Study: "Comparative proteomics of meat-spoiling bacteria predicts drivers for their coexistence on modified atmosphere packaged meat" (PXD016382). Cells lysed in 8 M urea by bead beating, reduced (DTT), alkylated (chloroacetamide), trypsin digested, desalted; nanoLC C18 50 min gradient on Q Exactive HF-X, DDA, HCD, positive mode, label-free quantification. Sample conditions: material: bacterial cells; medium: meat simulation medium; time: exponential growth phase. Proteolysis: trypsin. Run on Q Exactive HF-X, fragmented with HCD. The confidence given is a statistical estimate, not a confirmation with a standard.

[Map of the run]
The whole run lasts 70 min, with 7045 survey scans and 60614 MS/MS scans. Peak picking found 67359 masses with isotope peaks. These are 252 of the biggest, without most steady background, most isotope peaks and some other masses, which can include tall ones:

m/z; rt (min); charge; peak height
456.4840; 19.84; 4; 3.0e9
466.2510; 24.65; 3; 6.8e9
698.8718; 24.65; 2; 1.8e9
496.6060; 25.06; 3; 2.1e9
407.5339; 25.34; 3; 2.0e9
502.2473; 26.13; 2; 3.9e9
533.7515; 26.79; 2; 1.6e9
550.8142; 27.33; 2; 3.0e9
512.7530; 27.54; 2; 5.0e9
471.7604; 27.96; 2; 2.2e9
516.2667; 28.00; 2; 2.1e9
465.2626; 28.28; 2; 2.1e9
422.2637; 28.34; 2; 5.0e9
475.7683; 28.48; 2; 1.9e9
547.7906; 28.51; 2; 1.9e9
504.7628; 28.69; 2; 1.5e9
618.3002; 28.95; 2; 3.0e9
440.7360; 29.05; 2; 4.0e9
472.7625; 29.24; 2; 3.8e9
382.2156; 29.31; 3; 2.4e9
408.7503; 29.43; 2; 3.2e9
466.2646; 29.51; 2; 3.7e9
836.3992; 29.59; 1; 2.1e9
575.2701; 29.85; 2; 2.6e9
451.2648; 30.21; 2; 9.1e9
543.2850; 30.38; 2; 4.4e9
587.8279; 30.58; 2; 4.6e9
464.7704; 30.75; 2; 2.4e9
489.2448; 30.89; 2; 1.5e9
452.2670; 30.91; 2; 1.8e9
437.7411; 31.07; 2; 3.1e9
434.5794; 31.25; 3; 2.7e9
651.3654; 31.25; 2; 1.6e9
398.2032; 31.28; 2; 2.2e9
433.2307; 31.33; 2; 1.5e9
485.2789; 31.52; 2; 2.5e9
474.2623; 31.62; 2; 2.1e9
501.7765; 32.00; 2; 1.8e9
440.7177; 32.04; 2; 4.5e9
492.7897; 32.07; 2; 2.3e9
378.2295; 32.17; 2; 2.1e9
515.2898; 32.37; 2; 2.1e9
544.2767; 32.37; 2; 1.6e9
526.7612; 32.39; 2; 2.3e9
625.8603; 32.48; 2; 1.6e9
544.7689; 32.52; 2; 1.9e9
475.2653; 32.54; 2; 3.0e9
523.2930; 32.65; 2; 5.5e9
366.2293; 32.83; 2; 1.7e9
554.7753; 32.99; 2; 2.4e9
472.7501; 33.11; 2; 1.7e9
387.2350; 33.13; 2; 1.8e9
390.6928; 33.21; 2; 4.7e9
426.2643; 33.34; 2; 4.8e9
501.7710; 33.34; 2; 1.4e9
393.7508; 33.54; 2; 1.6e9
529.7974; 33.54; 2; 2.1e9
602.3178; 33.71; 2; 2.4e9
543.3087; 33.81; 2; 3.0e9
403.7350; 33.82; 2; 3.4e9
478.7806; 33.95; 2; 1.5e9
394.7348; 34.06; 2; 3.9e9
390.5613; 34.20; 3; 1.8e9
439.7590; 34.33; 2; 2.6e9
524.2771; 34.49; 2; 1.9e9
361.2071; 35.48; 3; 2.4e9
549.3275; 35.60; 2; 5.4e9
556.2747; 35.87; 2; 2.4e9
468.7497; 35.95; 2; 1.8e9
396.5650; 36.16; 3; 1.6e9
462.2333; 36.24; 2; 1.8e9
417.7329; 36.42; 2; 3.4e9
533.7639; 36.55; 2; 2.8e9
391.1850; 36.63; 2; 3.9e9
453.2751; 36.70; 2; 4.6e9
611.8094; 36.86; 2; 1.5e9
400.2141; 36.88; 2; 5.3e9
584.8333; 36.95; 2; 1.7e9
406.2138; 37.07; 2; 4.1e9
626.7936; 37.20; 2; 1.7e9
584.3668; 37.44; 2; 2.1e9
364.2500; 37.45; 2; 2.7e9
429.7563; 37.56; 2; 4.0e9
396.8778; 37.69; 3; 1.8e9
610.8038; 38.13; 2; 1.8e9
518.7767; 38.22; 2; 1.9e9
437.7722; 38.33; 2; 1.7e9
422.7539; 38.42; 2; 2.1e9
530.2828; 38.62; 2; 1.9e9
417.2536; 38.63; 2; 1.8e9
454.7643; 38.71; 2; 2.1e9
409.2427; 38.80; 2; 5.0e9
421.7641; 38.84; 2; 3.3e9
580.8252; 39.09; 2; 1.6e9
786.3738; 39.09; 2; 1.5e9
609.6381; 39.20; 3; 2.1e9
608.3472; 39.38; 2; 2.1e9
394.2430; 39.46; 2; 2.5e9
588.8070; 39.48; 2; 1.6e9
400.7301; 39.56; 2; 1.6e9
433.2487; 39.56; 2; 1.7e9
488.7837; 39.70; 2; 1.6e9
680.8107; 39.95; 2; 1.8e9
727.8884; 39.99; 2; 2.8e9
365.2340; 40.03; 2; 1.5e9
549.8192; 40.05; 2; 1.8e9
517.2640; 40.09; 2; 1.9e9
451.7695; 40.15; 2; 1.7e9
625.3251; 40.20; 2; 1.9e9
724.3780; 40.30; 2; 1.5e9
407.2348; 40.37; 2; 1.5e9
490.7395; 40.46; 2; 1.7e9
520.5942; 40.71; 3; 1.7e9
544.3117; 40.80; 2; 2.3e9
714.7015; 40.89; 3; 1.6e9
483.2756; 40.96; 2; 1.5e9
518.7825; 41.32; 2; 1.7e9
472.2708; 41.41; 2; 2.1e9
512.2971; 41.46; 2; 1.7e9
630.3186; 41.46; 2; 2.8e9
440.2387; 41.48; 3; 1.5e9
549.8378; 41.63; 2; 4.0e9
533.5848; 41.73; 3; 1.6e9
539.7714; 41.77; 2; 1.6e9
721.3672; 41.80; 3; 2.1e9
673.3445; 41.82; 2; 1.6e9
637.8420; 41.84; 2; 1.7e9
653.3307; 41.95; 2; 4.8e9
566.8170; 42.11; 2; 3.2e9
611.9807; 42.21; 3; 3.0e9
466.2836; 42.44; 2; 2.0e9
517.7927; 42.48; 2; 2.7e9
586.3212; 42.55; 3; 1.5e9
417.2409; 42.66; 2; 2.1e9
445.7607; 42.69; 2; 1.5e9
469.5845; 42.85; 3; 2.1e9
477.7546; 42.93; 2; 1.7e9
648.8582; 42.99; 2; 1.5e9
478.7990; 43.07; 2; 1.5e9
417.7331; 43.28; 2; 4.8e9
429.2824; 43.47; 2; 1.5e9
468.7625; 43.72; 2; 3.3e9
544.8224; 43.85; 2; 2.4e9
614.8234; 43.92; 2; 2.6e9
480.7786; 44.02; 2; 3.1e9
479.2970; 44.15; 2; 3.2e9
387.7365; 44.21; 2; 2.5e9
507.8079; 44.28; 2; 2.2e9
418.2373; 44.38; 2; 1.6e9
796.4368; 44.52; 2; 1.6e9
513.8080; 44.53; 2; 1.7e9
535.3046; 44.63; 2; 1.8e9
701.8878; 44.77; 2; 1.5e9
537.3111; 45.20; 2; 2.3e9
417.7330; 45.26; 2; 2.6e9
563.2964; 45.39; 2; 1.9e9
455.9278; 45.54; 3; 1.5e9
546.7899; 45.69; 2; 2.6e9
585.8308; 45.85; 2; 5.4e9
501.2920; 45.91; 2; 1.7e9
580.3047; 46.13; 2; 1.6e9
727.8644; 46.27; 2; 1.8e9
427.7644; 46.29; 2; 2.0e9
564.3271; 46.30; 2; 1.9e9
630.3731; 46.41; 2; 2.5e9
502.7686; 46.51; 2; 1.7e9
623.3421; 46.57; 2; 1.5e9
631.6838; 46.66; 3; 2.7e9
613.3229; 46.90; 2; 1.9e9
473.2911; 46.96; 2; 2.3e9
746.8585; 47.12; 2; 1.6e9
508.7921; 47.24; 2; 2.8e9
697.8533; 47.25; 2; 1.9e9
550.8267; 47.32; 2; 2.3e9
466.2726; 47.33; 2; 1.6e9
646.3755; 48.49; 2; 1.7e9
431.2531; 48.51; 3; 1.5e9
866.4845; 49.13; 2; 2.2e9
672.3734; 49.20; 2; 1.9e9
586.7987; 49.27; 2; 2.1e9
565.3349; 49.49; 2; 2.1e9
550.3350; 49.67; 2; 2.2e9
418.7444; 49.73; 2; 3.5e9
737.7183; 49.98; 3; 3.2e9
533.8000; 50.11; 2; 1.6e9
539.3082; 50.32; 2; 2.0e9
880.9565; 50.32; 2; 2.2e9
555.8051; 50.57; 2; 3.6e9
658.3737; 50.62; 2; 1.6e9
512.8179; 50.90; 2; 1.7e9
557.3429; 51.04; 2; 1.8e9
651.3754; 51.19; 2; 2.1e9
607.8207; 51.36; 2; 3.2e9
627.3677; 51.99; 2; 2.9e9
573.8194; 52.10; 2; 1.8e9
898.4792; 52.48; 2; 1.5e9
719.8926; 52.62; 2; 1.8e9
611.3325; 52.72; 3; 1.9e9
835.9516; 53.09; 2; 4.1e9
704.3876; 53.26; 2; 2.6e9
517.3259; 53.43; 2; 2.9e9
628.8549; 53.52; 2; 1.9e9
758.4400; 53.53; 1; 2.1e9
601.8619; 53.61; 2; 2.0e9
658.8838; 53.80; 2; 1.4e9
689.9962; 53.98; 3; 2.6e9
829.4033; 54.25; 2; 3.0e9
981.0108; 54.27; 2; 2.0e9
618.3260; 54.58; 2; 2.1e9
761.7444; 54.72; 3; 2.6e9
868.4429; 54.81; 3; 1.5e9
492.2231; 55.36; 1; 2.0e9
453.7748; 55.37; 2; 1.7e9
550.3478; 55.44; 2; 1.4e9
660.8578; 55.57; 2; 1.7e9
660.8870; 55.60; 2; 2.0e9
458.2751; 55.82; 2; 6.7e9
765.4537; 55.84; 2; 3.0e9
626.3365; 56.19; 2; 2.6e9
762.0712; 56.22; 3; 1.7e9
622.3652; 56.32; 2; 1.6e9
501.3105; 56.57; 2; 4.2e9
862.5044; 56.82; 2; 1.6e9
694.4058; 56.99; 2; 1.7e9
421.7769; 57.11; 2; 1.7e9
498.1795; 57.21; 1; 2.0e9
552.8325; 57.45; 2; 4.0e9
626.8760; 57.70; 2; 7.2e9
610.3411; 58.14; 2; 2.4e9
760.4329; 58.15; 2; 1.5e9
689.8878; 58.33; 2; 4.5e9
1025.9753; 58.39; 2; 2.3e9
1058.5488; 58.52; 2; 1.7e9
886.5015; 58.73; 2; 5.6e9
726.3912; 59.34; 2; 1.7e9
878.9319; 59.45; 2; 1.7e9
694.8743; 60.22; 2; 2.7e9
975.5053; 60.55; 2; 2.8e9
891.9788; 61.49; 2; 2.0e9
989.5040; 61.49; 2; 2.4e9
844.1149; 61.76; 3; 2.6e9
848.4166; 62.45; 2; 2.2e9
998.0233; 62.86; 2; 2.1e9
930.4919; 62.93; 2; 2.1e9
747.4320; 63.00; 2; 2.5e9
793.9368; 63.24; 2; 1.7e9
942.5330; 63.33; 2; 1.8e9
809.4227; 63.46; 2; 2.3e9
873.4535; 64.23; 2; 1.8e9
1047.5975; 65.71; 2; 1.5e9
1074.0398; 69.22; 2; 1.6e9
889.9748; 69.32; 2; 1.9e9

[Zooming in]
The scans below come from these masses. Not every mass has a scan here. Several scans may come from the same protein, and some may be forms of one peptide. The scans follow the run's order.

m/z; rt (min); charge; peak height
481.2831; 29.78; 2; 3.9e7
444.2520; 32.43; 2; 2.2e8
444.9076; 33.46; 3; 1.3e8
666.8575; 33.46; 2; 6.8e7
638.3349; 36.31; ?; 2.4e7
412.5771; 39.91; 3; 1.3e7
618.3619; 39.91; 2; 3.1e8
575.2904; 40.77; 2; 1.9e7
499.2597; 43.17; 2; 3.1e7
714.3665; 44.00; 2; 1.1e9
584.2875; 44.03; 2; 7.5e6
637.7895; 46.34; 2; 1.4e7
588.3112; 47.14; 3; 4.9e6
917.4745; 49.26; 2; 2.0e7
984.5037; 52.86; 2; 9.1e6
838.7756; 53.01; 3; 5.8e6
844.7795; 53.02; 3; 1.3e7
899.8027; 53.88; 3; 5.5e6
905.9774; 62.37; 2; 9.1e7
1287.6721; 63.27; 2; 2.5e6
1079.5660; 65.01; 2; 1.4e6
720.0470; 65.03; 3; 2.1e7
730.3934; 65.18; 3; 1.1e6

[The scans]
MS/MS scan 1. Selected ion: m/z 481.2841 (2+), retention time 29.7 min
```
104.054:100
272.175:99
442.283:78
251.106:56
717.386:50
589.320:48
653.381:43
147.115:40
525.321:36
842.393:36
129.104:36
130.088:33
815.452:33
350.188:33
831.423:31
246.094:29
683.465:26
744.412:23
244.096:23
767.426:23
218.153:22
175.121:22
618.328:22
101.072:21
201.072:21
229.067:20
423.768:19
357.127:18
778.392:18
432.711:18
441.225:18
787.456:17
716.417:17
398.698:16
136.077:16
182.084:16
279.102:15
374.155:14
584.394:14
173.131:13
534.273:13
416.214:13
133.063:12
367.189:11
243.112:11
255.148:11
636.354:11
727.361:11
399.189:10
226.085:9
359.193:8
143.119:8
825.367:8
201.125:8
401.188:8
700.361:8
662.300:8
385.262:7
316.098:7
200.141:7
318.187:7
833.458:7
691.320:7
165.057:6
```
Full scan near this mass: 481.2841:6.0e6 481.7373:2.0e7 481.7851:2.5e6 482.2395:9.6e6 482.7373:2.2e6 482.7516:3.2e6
Best hit: DYVRPIAK [99%]
Peaks accounted for: 147.12 (y1); 218.15 (y2); 584.39 (y5); 683.47 (y6); 423.77 (y7++); 279.10 (b2); 534.27 (b4); 744.41 (b6); 815.45 (b7); 129.10 (y1-H2O); 130.09 (y1-NH3); 200.14 (y2-H2O); 201.13 (y2-NH3); 251.11 (a2); 716.42 (a6); 787.46 (a7); 136.08 (imm Y)

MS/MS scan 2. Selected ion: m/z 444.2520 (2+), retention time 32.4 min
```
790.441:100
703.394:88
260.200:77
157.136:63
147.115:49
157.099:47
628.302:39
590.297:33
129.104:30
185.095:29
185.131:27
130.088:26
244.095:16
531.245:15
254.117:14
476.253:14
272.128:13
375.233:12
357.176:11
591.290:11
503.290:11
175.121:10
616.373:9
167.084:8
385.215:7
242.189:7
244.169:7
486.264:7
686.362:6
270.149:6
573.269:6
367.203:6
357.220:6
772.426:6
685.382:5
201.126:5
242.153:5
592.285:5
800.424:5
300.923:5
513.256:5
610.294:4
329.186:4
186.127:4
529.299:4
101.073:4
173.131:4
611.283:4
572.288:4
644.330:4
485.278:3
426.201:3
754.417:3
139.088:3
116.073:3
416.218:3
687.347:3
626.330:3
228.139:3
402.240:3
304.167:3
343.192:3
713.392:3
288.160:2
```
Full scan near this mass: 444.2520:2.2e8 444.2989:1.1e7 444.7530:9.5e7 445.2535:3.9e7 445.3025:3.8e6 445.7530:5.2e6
Best hit: PSSLQDIK [99%]
Peaks accounted for: 147.12 (y1); 260.20 (y2); 375.23 (y3); 503.29 (y4); 616.37 (y5); 790.44 (y7); 185.10 (b2); 272.13 (b3); 385.22 (b4); 628.30 (b6); 129.10 (y1-H2O); 130.09 (y1-NH3); 242.19 (y2-H2O); 357.22 (y3-H2O); 485.28 (y4-H2O); 486.26 (y4-NH3); 772.43 (y7-H2O); 167.08 (b2-H2O); 254.12 (b3-H2O); 367.20 (b4-H2O); 610.29 (b6-H2O); 157.10 (a2); 173.13 (int SL-CO); 201.13 (int SL); 242.15 (int LQ); 244.10 (int QD); 270.15 (int SSL-H2O); 288.16 (int SSL); 329.19 (int SLQ); 416.22 (int SSLQ); 101.07 (imm Q)

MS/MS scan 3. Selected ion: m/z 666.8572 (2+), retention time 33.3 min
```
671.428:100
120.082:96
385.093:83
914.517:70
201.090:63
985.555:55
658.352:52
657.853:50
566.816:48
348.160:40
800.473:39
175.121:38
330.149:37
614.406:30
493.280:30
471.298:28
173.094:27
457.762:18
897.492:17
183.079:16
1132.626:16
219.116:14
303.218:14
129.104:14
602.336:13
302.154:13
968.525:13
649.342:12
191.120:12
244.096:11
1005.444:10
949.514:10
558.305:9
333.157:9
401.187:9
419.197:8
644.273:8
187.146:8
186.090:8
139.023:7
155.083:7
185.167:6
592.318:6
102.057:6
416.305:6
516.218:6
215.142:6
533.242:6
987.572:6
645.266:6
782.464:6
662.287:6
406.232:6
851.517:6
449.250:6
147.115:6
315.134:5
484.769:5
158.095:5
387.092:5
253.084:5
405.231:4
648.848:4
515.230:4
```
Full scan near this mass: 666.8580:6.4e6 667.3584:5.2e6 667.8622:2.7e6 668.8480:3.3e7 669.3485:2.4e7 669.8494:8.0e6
Best hit: EAFANEGPTLKR [99%]
Peaks accounted for: 175.12 (y1); 303.22 (y2); 416.31 (y3); 614.41 (y5); 671.43 (y6); 800.47 (y7); 914.52 (y8); 457.76 (y8++); 985.56 (y9); 493.28 (y9++); 1132.63 (y10); 566.82 (y10++); 602.34 (y11++); 201.09 (b2); 348.16 (b3); 419.20 (b4); 533.24 (b5); 662.29 (b6); 158.10 (y1-NH3); 782.46 (y7-H2O); 897.49 (y8-NH3); 449.25 (y8-NH3++); 968.53 (y9-NH3); 484.77 (y9-NH3++); 558.31 (y10-NH3++); 183.08 (b2-H2O); 330.15 (b3-H2O); 401.19 (b4-H2O); 515.23 (b5-H2O); 516.22 (b5-NH3); 644.27 (b6-H2O); 645.27 (b6-NH3); 102.06 (a1); 173.09 (a2); 657.85 (p-H2O++); 155.08 (int GP); 186.09 (int AN); 187.15 (int TL-CO); 191.12 (int AF-CO); 215.14 (int TL); 219.12 (int AF); 244.10 (int NE); 315.13 (int ANE); 333.16 (int FAN); 120.08 (imm F); 658.35 (p-H2O++ isotope)

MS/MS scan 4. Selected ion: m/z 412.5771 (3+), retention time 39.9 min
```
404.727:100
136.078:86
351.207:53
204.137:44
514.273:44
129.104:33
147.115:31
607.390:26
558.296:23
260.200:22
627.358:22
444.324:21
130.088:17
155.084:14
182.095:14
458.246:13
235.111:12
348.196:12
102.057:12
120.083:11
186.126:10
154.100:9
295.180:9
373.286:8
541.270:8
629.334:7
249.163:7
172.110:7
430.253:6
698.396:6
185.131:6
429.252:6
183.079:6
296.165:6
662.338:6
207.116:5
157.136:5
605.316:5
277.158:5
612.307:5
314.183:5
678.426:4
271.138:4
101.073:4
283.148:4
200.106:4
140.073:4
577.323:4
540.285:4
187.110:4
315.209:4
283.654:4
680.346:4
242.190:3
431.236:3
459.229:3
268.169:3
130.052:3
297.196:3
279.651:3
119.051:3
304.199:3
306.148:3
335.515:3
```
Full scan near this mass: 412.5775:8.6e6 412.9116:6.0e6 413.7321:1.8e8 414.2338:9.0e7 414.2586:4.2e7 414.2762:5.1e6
Best hit: KSVNEAYAILK [99%]
Peaks accounted for: 147.12 (y1); 260.20 (y2); 373.29 (y3); 444.32 (y4); 607.39 (y5); 304.20 (y5++); 678.43 (y6); 315.21 (b3); 429.25 (b4); 558.30 (b5); 279.65 (b5++); 629.33 (b6); 129.10 (y1-H2O); 130.09 (y1-NH3); 242.19 (y2-H2O); 297.20 (b3-H2O); 540.29 (b5-H2O); 541.27 (b5-NH3); 271.14 (b5-NH3++); 612.31 (b6-NH3); 306.15 (int AYA); 348.20 (int YAI); 102.06 (imm E); 136.08 (imm Y)

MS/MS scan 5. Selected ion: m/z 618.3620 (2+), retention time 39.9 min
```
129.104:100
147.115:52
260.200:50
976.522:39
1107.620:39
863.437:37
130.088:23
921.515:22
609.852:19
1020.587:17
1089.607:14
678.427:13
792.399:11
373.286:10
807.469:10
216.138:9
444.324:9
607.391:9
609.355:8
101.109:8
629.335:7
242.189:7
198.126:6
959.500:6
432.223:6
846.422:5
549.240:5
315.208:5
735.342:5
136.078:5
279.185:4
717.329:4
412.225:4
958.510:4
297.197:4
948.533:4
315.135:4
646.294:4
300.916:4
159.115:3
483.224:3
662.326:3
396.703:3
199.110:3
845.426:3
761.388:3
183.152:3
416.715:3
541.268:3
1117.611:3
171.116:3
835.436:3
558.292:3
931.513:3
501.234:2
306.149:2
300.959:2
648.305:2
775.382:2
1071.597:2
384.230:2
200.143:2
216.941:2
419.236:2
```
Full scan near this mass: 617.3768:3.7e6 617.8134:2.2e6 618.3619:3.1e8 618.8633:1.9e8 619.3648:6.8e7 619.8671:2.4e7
Same neutral mass as scan 4, in a different charge state and at about the same time. Recurring here: scan 4's b5, b6, y1, y2, y3, y4, y5 and y6.
Best hit: KSVNEAYAILK [99%]
Peaks accounted for: 147.12 (y1); 260.20 (y2); 373.29 (y3); 444.32 (y4); 607.39 (y5); 678.43 (y6); 807.47 (y7); 921.52 (y8); 1020.59 (y9); 1107.62 (y10); 216.14 (b2); 315.21 (b3); 558.29 (b5); 629.34 (b6); 792.40 (b7); 396.70 (b7++); 863.44 (b8); 432.22 (b8++); 976.52 (b9); 1089.61 (b10); 129.10 (y1-H2O); 130.09 (y1-NH3); 242.19 (y2-H2O); 198.13 (b2-H2O); 199.11 (b2-NH3); 297.20 (b3-H2O); 412.23 (b4-NH3); 541.27 (b5-NH3); 845.43 (b8-H2O); 958.51 (b9-H2O); 959.50 (b9-NH3); 1071.60 (b10-H2O); 101.11 (a1); 835.44 (a8); 948.53 (a9); 609.36 (p-H2O++); 609.85 (p-NH3++); 306.15 (int AYA); 315.14 (int NEA); 419.24 (int AYAI); 136.08 (imm Y)

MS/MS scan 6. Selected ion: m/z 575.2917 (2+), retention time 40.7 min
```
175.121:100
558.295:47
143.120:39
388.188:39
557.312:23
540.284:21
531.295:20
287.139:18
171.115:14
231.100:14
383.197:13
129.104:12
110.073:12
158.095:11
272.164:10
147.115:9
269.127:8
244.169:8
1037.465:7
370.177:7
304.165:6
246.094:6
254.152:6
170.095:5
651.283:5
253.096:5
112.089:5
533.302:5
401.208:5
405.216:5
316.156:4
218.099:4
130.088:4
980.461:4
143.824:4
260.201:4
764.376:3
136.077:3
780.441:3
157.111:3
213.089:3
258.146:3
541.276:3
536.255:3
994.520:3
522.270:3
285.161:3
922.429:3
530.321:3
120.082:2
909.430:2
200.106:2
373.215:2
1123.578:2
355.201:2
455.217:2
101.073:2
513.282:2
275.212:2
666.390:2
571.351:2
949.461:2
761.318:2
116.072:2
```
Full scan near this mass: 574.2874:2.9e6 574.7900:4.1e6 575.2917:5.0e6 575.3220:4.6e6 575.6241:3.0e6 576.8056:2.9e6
Best hit: LNGTLDMTER [99%]
Peaks accounted for: 175.12 (y1); 304.17 (y2); 405.22 (y3); 536.26 (y4); 651.28 (y5); 764.38 (y6); 922.43 (y8); 285.16 (b3); 157.11 (y1-H2O); 158.10 (y1-NH3); 287.14 (y2-NH3); 388.19 (y3-NH3); 254.15 (int GTL-H2O); 272.16 (int GTL); 112.09 (imm R-NH3)

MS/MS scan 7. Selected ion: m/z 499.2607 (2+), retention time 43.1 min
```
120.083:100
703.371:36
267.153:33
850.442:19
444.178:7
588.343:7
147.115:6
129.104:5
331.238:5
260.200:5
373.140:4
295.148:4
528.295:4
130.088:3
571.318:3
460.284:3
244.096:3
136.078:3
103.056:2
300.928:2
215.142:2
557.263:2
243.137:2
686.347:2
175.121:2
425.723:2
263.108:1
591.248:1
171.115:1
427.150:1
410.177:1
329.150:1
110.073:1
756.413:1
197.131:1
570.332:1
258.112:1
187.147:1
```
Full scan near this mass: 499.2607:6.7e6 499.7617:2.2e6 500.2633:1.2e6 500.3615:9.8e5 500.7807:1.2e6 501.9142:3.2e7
Best hit: FFDQEALK [99%]
Peaks accounted for: 147.12 (y1); 260.20 (y2); 331.24 (y3); 460.28 (y4); 588.34 (y5); 703.37 (y6); 850.44 (y7); 425.72 (y7++); 295.15 (b2); 410.18 (b3); 129.10 (y1-H2O); 130.09 (y1-NH3); 570.33 (y5-H2O); 571.32 (y5-NH3); 686.35 (y6-NH3); 267.15 (a2); 244.10 (int DQ); 258.11 (int QE); 263.11 (int FD); 329.15 (int QEA); 373.14 (int DQE); 444.18 (int DQEA); 120.08 (imm F)

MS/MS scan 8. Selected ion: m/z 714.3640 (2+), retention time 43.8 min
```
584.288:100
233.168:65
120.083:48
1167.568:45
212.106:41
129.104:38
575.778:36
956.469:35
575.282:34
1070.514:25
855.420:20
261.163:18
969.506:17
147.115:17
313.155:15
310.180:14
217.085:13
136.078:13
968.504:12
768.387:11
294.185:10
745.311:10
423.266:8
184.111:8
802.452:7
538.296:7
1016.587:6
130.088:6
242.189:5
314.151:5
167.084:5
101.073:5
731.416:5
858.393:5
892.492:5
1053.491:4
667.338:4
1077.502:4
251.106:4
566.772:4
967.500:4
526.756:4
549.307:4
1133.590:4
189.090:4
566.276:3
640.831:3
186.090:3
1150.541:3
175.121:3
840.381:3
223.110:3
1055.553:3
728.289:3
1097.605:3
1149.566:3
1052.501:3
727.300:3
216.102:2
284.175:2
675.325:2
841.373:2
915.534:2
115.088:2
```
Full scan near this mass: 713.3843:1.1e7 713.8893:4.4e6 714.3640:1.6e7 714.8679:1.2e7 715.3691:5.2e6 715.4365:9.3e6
Best hit: FLPNTSTEDIYK [99%]
Peaks accounted for: 147.12 (y1); 310.18 (y2); 423.27 (y3); 538.30 (y4); 667.34 (y5); 768.39 (y6); 855.42 (y7); 956.47 (y8); 1070.51 (y9); 1167.57 (y10); 584.29 (y10++); 640.83 (y11++); 261.16 (b2); 129.10 (y1-H2O); 130.09 (y1-NH3); 1052.50 (y9-H2O); 1053.49 (y9-NH3); 526.76 (y9-H2O++); 1149.57 (y10-H2O); 1150.54 (y10-NH3); 575.28 (y10-H2O++); 575.78 (y10-NH3++); 233.17 (a2); 184.11 (int PN-CO); 189.09 (int TS); 212.11 (int PN); 216.10 (int NT); 313.16 (int PNT); 120.08 (imm F); 136.08 (imm Y)

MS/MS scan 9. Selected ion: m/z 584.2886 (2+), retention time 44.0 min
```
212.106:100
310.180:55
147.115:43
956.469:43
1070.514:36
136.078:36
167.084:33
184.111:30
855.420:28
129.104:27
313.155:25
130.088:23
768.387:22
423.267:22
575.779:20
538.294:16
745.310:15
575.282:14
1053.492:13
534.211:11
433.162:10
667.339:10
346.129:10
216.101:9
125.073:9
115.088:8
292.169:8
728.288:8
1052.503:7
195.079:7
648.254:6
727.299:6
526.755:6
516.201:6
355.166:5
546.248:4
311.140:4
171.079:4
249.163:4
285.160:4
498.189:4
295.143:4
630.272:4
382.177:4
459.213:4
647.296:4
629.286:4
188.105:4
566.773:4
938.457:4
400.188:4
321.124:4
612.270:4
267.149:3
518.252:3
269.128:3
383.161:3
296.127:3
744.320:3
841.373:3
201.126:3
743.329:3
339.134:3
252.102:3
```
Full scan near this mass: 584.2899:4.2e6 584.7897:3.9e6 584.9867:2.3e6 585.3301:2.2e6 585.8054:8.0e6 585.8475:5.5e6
Compared with scan 8, this peptide measures about 260.15 Da lighter. The two peak together, so the shorter may have broken off the longer in the ion source. Recurring here: scan 8's y2, y3, y4, y5, y6, y7, y8 and y9.
Best hit: PNTSTEDIYK [99%]
Peaks accounted for: 147.12 (y1); 310.18 (y2); 423.27 (y3); 538.29 (y4); 667.34 (y5); 768.39 (y6); 855.42 (y7); 956.47 (y8); 1070.51 (y9); 212.11 (b2); 313.16 (b3); 400.19 (b4); 745.31 (b7); 129.10 (y1-H2O); 130.09 (y1-NH3); 292.17 (y2-H2O); 938.46 (y8-H2O); 1052.50 (y9-H2O); 1053.49 (y9-NH3); 526.76 (y9-H2O++); 195.08 (b2-NH3); 295.14 (b3-H2O); 296.13 (b3-NH3); 382.18 (b4-H2O); 383.16 (b4-NH3); 612.27 (b6-H2O); 727.30 (b7-H2O); 728.29 (b7-NH3); 841.37 (b8-NH3); 184.11 (a2); 285.16 (a3); 575.28 (p-H2O++); 575.78 (p-NH3++); 188.11 (int NT-CO); 216.10 (int NT); 346.13 (int TED); 433.16 (int STED); 459.21 (int TEDI); 136.08 (imm Y)

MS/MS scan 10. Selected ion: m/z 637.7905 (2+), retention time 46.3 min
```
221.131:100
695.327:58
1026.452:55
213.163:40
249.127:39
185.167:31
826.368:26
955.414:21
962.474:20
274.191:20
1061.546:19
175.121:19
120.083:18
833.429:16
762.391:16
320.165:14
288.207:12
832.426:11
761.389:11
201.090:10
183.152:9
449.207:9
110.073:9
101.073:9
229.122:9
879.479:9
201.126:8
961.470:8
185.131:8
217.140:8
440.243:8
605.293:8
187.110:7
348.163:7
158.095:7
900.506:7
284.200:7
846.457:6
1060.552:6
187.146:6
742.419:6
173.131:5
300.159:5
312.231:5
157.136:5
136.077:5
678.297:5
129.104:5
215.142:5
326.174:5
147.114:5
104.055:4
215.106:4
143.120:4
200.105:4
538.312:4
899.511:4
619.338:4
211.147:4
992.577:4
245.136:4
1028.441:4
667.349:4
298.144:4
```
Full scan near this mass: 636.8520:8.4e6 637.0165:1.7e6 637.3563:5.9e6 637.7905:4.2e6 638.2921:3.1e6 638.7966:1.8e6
Best hit: TFAEMPMYER [99%]
Peaks accounted for: 175.12 (y1); 695.33 (y5); 348.16 (y5++); 826.37 (y6); 955.41 (y7); 1026.45 (y8); 249.13 (b2); 320.17 (b3); 449.21 (b4); 158.10 (y1-NH3); 678.30 (y5-NH3); 221.13 (a2); 201.09 (int AE); 104.06 (imm M); 120.08 (imm F); 136.08 (imm Y)
Likely interfering peptide: VLVEAGVSEDVR (2+), giving 213.16 (b2); 274.19 (y2); 312.23 (b3); 605.29 (y5); 761.39 (y7); 832.43 (y8); 961.47 (y9)

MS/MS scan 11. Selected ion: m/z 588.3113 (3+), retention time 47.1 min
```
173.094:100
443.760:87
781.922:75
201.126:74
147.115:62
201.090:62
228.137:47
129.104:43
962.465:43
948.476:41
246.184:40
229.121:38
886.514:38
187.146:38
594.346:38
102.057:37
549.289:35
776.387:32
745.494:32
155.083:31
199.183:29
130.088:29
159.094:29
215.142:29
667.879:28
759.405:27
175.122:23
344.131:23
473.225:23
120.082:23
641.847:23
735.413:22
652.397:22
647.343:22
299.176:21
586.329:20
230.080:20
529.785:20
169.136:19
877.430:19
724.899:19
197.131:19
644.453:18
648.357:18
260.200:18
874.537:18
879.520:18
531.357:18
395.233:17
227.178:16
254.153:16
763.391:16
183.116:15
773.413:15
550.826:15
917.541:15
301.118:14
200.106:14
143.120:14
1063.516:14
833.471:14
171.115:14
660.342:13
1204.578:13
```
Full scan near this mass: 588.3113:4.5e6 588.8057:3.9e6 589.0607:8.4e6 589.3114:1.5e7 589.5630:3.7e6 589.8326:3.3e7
Best hit: AENNFSLDREDLIVK [99%]
Peaks accounted for: 147.12 (y1); 246.18 (y2); 550.83 (y9++); 594.35 (y10++); 667.88 (y11++); 724.90 (y12++); 781.92 (y13++); 201.09 (b2); 129.10 (y1-H2O); 130.09 (y1-NH3); 773.41 (y13-NH3++); 173.09 (a2); 102.06 (imm E); 120.08 (imm F)

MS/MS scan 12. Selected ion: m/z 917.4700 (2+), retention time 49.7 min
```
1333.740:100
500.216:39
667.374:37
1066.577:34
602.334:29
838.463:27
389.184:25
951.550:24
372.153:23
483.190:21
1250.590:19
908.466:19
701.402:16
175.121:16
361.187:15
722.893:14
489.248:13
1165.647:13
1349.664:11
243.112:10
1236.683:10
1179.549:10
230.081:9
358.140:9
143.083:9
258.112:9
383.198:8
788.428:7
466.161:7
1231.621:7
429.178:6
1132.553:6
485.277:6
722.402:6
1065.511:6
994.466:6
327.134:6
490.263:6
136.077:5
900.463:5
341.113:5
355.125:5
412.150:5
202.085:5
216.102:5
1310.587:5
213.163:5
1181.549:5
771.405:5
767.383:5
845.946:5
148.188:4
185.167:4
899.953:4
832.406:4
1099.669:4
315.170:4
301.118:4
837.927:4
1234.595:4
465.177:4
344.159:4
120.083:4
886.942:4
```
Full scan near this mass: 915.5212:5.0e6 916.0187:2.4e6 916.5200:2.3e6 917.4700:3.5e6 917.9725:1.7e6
Best hit: VLNSAVANAENNFSLDR [90%]
Peaks accounted for: 175.12 (y1); 490.26 (y4); 994.47 (y8); 1065.51 (y9); 1179.55 (y10); 1250.59 (y11); 1349.66 (y12); 213.16 (b2); 485.28 (b5); 185.17 (a2); 908.47 (p-H2O++); 120.08 (imm F)

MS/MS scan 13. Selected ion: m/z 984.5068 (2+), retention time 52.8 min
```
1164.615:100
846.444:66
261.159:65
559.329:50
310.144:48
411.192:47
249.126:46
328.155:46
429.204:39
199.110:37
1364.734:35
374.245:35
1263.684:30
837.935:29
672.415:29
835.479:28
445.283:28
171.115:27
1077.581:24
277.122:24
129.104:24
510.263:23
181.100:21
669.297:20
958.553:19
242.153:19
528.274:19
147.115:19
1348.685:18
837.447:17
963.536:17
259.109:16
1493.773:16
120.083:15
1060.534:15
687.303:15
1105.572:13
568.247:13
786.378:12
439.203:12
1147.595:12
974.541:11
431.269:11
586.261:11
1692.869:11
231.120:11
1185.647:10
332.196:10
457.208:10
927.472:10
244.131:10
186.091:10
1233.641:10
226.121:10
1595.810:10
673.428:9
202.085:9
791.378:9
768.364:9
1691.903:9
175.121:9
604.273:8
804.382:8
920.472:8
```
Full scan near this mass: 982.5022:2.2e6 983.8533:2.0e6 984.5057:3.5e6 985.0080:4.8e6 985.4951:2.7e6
Best hit: EFPTETVSNQYLNALNK [99%]
Peaks accounted for: 147.12 (y1); 261.16 (y2); 374.25 (y3); 445.28 (y4); 559.33 (y5); 672.42 (y6); 835.48 (y7); 963.54 (y8); 1077.58 (y9); 1164.62 (y10); 1263.68 (y11); 1364.73 (y12); 1493.77 (y13); 846.44 (y15++); 277.12 (b2); 604.27 (b5); 804.38 (b7); 129.10 (y1-H2O); 244.13 (y2-NH3); 1147.60 (y10-NH3); 837.45 (y15-H2O++); 837.94 (y15-NH3++); 259.11 (b2-H2O); 586.26 (b5-H2O); 687.30 (b6-H2O); 786.38 (b7-H2O); 249.13 (a2); 171.12 (int PT-CO); 181.10 (int PT-H2O); 186.09 (int NA); 199.11 (int PT); 202.09 (int SN); 310.14 (int PTE-H2O); 328.16 (int PTE); 429.20 (int PTET); 528.27 (int PTETV); 120.08 (imm F)

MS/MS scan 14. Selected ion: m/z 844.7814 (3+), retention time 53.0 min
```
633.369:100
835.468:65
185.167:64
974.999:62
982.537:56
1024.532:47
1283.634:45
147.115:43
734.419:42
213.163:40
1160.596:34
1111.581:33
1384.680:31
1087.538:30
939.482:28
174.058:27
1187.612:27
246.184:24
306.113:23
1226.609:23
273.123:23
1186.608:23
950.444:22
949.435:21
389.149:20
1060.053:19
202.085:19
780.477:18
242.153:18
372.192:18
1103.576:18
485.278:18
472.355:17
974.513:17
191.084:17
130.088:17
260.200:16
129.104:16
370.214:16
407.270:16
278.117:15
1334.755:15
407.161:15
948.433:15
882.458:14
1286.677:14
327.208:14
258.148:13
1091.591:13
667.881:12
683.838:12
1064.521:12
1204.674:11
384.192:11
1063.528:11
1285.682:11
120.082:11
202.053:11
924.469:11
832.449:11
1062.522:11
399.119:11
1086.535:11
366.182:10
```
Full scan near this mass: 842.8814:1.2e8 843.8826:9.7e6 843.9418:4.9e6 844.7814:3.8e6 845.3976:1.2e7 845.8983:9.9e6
Relative to scan 11, this peptide measures about 769.41 Da heavier. Shared peaks include scan 11's y1, y2 and y11++.
Best hit: VLNSAVANAENN(+0.98)FSLDREDLIVK [70%]; alternatively VLNSAVANAEN(+0.98)NFSLDREDLIVK [25%]
Fragments explained for the first candidate: 147.12 (y1); 246.18 (y2); 472.36 (y4); 1334.76 (y11); 667.88 (y11++); 882.46 (y15++); 939.48 (y16++); 975.00 (y17++); 1024.53 (y18++); 1060.05 (y19++); 1103.58 (y20++); 1160.60 (y21++); 213.16 (b2); 327.21 (b3); 485.28 (b5); 1087.54 (b20++); 129.10 (y1-H2O); 130.09 (y1-NH3); 185.17 (a2); 242.15 (int AVA); 258.15 (int SAV); 273.12 (int NSA); 372.19 (int NSAV); 120.08 (imm F)

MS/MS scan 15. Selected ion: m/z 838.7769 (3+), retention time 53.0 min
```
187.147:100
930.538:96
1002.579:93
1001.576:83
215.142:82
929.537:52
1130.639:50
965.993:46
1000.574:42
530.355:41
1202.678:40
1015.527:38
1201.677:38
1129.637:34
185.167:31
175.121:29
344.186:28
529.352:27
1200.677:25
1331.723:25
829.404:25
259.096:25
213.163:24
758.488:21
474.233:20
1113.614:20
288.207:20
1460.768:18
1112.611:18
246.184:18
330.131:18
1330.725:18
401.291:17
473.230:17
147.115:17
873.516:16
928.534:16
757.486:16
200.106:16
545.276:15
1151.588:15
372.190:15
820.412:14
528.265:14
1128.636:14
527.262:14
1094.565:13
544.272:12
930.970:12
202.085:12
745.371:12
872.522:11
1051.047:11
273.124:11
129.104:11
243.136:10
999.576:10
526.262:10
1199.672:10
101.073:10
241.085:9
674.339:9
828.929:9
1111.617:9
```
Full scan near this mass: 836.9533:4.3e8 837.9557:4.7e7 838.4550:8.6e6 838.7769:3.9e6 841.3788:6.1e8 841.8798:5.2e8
Best hit: VLNSAVAN(-17.03)AENNFSLDREDLIVK [10%]; alternatively VLNSAVANAEN(-17.03)NFSLDREDLIVK [10%]; alternatively VLNSAVANAENN(-17.03)FSLDREDLIVK [10%]; alternatively other [70%]
Fragments explained for the first candidate: 147.12 (y1); 246.18 (y2); 965.99 (y17++); 1015.53 (y18++); 1051.05 (y19++); 1094.57 (y20++); 1151.59 (y21++); 213.16 (b2); 129.10 (y1-H2O); 185.17 (a2)

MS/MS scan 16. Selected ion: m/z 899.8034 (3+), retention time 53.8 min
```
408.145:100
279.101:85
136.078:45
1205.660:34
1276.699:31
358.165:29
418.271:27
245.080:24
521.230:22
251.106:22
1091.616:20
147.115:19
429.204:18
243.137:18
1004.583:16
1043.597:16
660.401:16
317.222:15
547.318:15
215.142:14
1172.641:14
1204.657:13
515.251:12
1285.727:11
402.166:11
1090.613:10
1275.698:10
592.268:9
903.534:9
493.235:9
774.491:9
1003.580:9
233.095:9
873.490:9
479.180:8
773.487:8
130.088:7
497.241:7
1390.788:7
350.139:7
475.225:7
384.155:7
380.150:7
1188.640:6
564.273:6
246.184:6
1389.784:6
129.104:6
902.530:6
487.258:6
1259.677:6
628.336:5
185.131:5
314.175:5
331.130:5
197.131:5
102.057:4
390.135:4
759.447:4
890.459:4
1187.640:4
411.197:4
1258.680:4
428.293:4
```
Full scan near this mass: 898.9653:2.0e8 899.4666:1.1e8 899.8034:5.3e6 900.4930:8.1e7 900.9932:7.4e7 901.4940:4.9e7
Best hit: no peptide assigned

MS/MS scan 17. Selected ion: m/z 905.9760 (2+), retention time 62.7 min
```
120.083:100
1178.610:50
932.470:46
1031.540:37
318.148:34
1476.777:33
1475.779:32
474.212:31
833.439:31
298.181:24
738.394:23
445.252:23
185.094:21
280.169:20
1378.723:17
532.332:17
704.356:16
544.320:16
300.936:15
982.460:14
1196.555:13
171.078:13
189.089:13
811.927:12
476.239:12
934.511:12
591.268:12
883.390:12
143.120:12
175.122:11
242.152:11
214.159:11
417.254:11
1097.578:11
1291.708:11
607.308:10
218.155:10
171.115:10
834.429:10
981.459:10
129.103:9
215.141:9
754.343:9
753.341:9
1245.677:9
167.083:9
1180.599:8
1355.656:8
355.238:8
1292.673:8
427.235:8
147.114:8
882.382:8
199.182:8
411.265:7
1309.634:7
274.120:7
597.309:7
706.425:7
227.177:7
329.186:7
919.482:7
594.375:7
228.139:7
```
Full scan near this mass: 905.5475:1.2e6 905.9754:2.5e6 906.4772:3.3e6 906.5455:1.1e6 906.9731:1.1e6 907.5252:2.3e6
Best hit: STFPSLFVVELDEEAK [99%]
Peaks accounted for: 147.11 (y1); 218.16 (y2); 476.24 (y4); 591.27 (y5); 704.36 (y6); 932.47 (y8); 1031.54 (y9); 1178.61 (y10); 1378.72 (y12); 1475.78 (y13); 738.39 (y13++); 811.93 (y14++); 189.09 (b2); 129.10 (y1-H2O); 329.19 (y3-H2O); 171.08 (b2-H2O); 318.15 (b3-H2O); 167.08 (int PS-H2O); 185.09 (int PS); 280.17 (int PSL-H2O); 298.18 (int PSL); 445.25 (int FPSL); 544.32 (int PSLFV); 120.08 (imm F); 1476.78 (y13 isotope)

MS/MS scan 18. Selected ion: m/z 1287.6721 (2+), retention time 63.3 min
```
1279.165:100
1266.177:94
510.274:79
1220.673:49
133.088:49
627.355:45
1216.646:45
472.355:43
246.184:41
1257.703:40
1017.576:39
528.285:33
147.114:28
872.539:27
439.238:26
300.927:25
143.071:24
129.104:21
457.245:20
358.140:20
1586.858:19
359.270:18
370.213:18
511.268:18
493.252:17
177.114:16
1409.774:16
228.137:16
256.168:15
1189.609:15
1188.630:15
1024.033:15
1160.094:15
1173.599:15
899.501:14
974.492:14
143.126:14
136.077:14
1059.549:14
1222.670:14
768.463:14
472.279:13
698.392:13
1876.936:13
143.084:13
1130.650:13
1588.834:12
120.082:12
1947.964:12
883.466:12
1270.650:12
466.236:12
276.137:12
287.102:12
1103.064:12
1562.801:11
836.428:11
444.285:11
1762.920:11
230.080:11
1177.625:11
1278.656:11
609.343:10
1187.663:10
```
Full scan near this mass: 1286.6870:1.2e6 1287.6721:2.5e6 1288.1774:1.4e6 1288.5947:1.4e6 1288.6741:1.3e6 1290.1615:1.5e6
Best hit: (+43.01)-VLNSAVANAENNFSLDREDLIVK [90%]
Peaks accounted for: 147.11 (y1); 246.18 (y2); 359.27 (y3); 472.36 (y4); 872.54 (y7); 1187.66 (y10); 1562.80 (y13); 1762.92 (y15); 1876.94 (y16); 1947.96 (y17); 974.49 (y17++); 1024.03 (y18++); 1059.55 (y19++); 1103.06 (y20++); 1160.09 (y21++); 1216.65 (y22++); 143.08 (b1); 256.17 (b2); 370.21 (b3); 457.25 (b4); 528.29 (b5); 627.36 (b6); 698.39 (b7); 883.47 (b9); 129.10 (y1-H2O); 439.24 (b4-H2O); 510.27 (b5-H2O); 609.34 (b6-H2O); 1278.66 (p-H2O++); 1279.17 (p-NH3++); 228.14 (int LN); 358.14 (int ENN); 120.08 (imm F)

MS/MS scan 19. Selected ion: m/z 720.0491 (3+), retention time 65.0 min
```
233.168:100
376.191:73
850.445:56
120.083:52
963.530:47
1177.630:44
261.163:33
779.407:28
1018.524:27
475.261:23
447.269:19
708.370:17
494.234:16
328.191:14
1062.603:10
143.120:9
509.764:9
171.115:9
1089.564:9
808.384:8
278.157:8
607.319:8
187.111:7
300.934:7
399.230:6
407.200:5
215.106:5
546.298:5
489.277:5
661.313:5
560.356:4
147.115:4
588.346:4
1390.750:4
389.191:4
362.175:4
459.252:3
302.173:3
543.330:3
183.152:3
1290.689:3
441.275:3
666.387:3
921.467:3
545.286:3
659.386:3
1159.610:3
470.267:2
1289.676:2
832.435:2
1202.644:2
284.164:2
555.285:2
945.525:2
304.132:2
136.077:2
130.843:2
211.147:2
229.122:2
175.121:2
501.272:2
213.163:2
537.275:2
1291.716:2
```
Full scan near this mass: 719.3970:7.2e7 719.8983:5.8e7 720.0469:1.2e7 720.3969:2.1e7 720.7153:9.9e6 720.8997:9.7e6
Best hit: VASSFYITSLAPLFSDFHR [99%]
Peaks accounted for: 175.12 (y1); 459.25 (y3); 661.31 (y5); 808.38 (y6); 921.47 (y7); 1018.52 (y8); 509.76 (y8++); 1089.56 (y9); 545.29 (y9++); 1202.64 (y10); 1289.68 (y11); 171.12 (b2); 143.12 (a2); 120.08 (imm F); 136.08 (imm Y); 1290.69 (y11 isotope)

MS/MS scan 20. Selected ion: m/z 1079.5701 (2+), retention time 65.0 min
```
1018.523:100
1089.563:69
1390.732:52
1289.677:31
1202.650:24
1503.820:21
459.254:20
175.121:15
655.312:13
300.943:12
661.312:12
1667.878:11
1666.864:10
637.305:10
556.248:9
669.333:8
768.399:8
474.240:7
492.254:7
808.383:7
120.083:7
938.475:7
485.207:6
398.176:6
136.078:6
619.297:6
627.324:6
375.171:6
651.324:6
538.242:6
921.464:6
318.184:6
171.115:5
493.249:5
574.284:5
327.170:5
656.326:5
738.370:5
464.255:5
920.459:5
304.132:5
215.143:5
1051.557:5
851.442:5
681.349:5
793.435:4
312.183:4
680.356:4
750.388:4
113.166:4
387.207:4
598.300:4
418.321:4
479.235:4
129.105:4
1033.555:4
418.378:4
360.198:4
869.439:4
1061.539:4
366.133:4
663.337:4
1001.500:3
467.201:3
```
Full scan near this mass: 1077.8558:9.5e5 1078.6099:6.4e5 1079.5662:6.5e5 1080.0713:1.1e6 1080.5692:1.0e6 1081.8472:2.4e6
The same neutral mass as scan 19, in a different charge state and at about the same time. The peaks in common include scan 19's y3, y5, y6, y7, y8, y9, y10 and y11.
Best hit: VASSFYITSLAPLFSDFHR [99%]
Peaks accounted for: 175.12 (y1); 312.18 (y2); 459.25 (y3); 574.28 (y4); 661.31 (y5); 808.38 (y6); 921.46 (y7); 1018.52 (y8); 1089.56 (y9); 1202.65 (y10); 1289.68 (y11); 1390.73 (y12); 1503.82 (y13); 1666.86 (y14); 171.12 (b2); 492.25 (b5); 655.31 (b6); 768.40 (b7); 869.44 (b8); 1001.50 (y8-NH3); 327.17 (b4-H2O); 474.24 (b5-H2O); 637.31 (b6-H2O); 750.39 (b7-H2O); 851.44 (b8-H2O); 938.48 (b9-H2O); 1051.56 (b10-H2O); 464.26 (a5); 627.32 (a6); 215.14 (int IT); 398.18 (int SFY); 485.21 (int SSFY); 120.08 (imm F); 136.08 (imm Y); 1667.88 (y14 isotope)

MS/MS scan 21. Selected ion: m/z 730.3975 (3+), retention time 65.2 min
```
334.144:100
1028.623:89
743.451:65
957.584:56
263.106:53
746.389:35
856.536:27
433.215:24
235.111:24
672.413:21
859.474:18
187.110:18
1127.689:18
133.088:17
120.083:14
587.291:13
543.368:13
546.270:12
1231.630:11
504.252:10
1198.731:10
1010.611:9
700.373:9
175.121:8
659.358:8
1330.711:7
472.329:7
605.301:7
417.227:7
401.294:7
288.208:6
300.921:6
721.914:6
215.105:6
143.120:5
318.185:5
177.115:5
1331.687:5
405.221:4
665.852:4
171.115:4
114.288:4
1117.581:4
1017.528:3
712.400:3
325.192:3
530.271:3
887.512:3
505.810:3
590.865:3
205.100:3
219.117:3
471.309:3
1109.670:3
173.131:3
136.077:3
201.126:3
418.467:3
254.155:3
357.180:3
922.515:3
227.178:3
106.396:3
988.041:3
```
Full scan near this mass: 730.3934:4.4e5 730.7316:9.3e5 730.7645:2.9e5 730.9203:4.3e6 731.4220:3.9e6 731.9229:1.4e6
Best hit: DVFTLIHGSFNVLSLENQR [90%]
Peaks accounted for: 175.12 (y1); 417.23 (y3); 546.27 (y4); 659.36 (y5); 746.39 (y6); 859.47 (y7); 988.04 (y17++); 215.11 (b2); 1117.58 (b10); 1231.63 (b11); 665.85 (b12++); 187.11 (a2); 120.08 (imm F)
Likely interfering peptide: DFAVATIAEAAILR (2+), giving 263.11 (b2); 288.21 (y2); 334.14 (b3); 401.29 (y3); 433.22 (b4); 472.33 (y4); 504.25 (b5); 543.37 (y5); 605.30 (b6); 672.41 (y6); 743.45 (y7); 856.54 (y8); 957.58 (y9); 1028.62 (y10); 1127.69 (y11); 1198.73 (y12)

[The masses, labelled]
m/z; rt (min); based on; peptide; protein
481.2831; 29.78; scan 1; DYVRPIAK; TetR/AcrR family transcriptional regulator (A0A9Q3SWI6)
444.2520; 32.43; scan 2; PSSLQDIK; Veg family protein (A0A9Q3XSN3)
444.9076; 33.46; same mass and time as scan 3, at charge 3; EAFANEGPTLKR; rplV
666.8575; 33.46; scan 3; EAFANEGPTLKR; rplV
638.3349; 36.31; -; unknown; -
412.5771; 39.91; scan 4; KSVNEAYAILK; rplV
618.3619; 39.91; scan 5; KSVNEAYAILK; rplV
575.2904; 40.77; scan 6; LNGTLDMTER; TetR/AcrR family transcriptional regulator (A0A9Q3SWI6)
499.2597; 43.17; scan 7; FFDQEALK; TetR/AcrR family transcriptional regulator (A0A9Q3SWI6)
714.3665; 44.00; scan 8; FLPNTSTEDIYK; rplV
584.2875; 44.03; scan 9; PNTSTEDIYK; rplV
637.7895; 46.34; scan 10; TFAEMPMYER; Non-canonical purine NTP pyrophosphatase (A0A9Q3SXM6)
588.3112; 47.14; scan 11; AENNFSLDREDLIVK; rplV
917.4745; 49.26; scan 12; VLNSAVANAENNFSLDR; rplV
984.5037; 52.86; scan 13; EFPTETVSNQYLNALNK; Non-canonical purine NTP pyrophosphatase (A0A9Q3SXM6)
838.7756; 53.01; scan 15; VLNSAVAN(-17.03)AENNFSLDREDLIVK (only a guess); rplV, if the peptide is right
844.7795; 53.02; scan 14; VLNSAVANAENN(+0.98)FSLDREDLIVK (site uncertain); rplV
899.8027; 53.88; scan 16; unknown; -
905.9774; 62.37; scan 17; STFPSLFVVELDEEAK; Veg family protein (A0A9Q3XSN3)
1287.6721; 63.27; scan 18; (+43.01)-VLNSAVANAENNFSLDREDLIVK; rplV
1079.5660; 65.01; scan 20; VASSFYITSLAPLFSDFHR; TetR/AcrR family transcriptional regulator (A0A9Q3SWI6)
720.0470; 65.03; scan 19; VASSFYITSLAPLFSDFHR; TetR/AcrR family transcriptional regulator (A0A9Q3SWI6)
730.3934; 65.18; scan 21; DVFTLIHGSFNVLSLENQR; TetR/AcrR family transcriptional regulator (A0A9Q3SWI6)

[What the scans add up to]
- Scans 1, 6, 7, 19, 20 and 21: 5 peptides of TetR/AcrR family transcriptional regulator (C122C_1525, A0A9Q3SWI6). These scans cover residues 102-120, 129-144 and 153-181 of its 196 residues.
- Scans 2 and 17: 2 peptides of Veg family protein (C122C_1375, A0A9Q3XSN3). These scans cover residues 2-9 and 40-55 of its 77 residues.
- Scans 3, 4, 5, 8, 9, 11, 12, 14 and 18: 7 peptides of Large ribosomal subunit protein uL22 (rplV, A0A9Q3SUR0). These scans cover residues 32-89 of its 118 residues. Scan 15 may belong here too.
- Scans 10 and 13: 2 peptides of Non-canonical purine NTP pyrophosphatase (C122C_1209, A0A9Q3SXM6). These scans cover residues 40-56 and 169-178 of its 199 residues.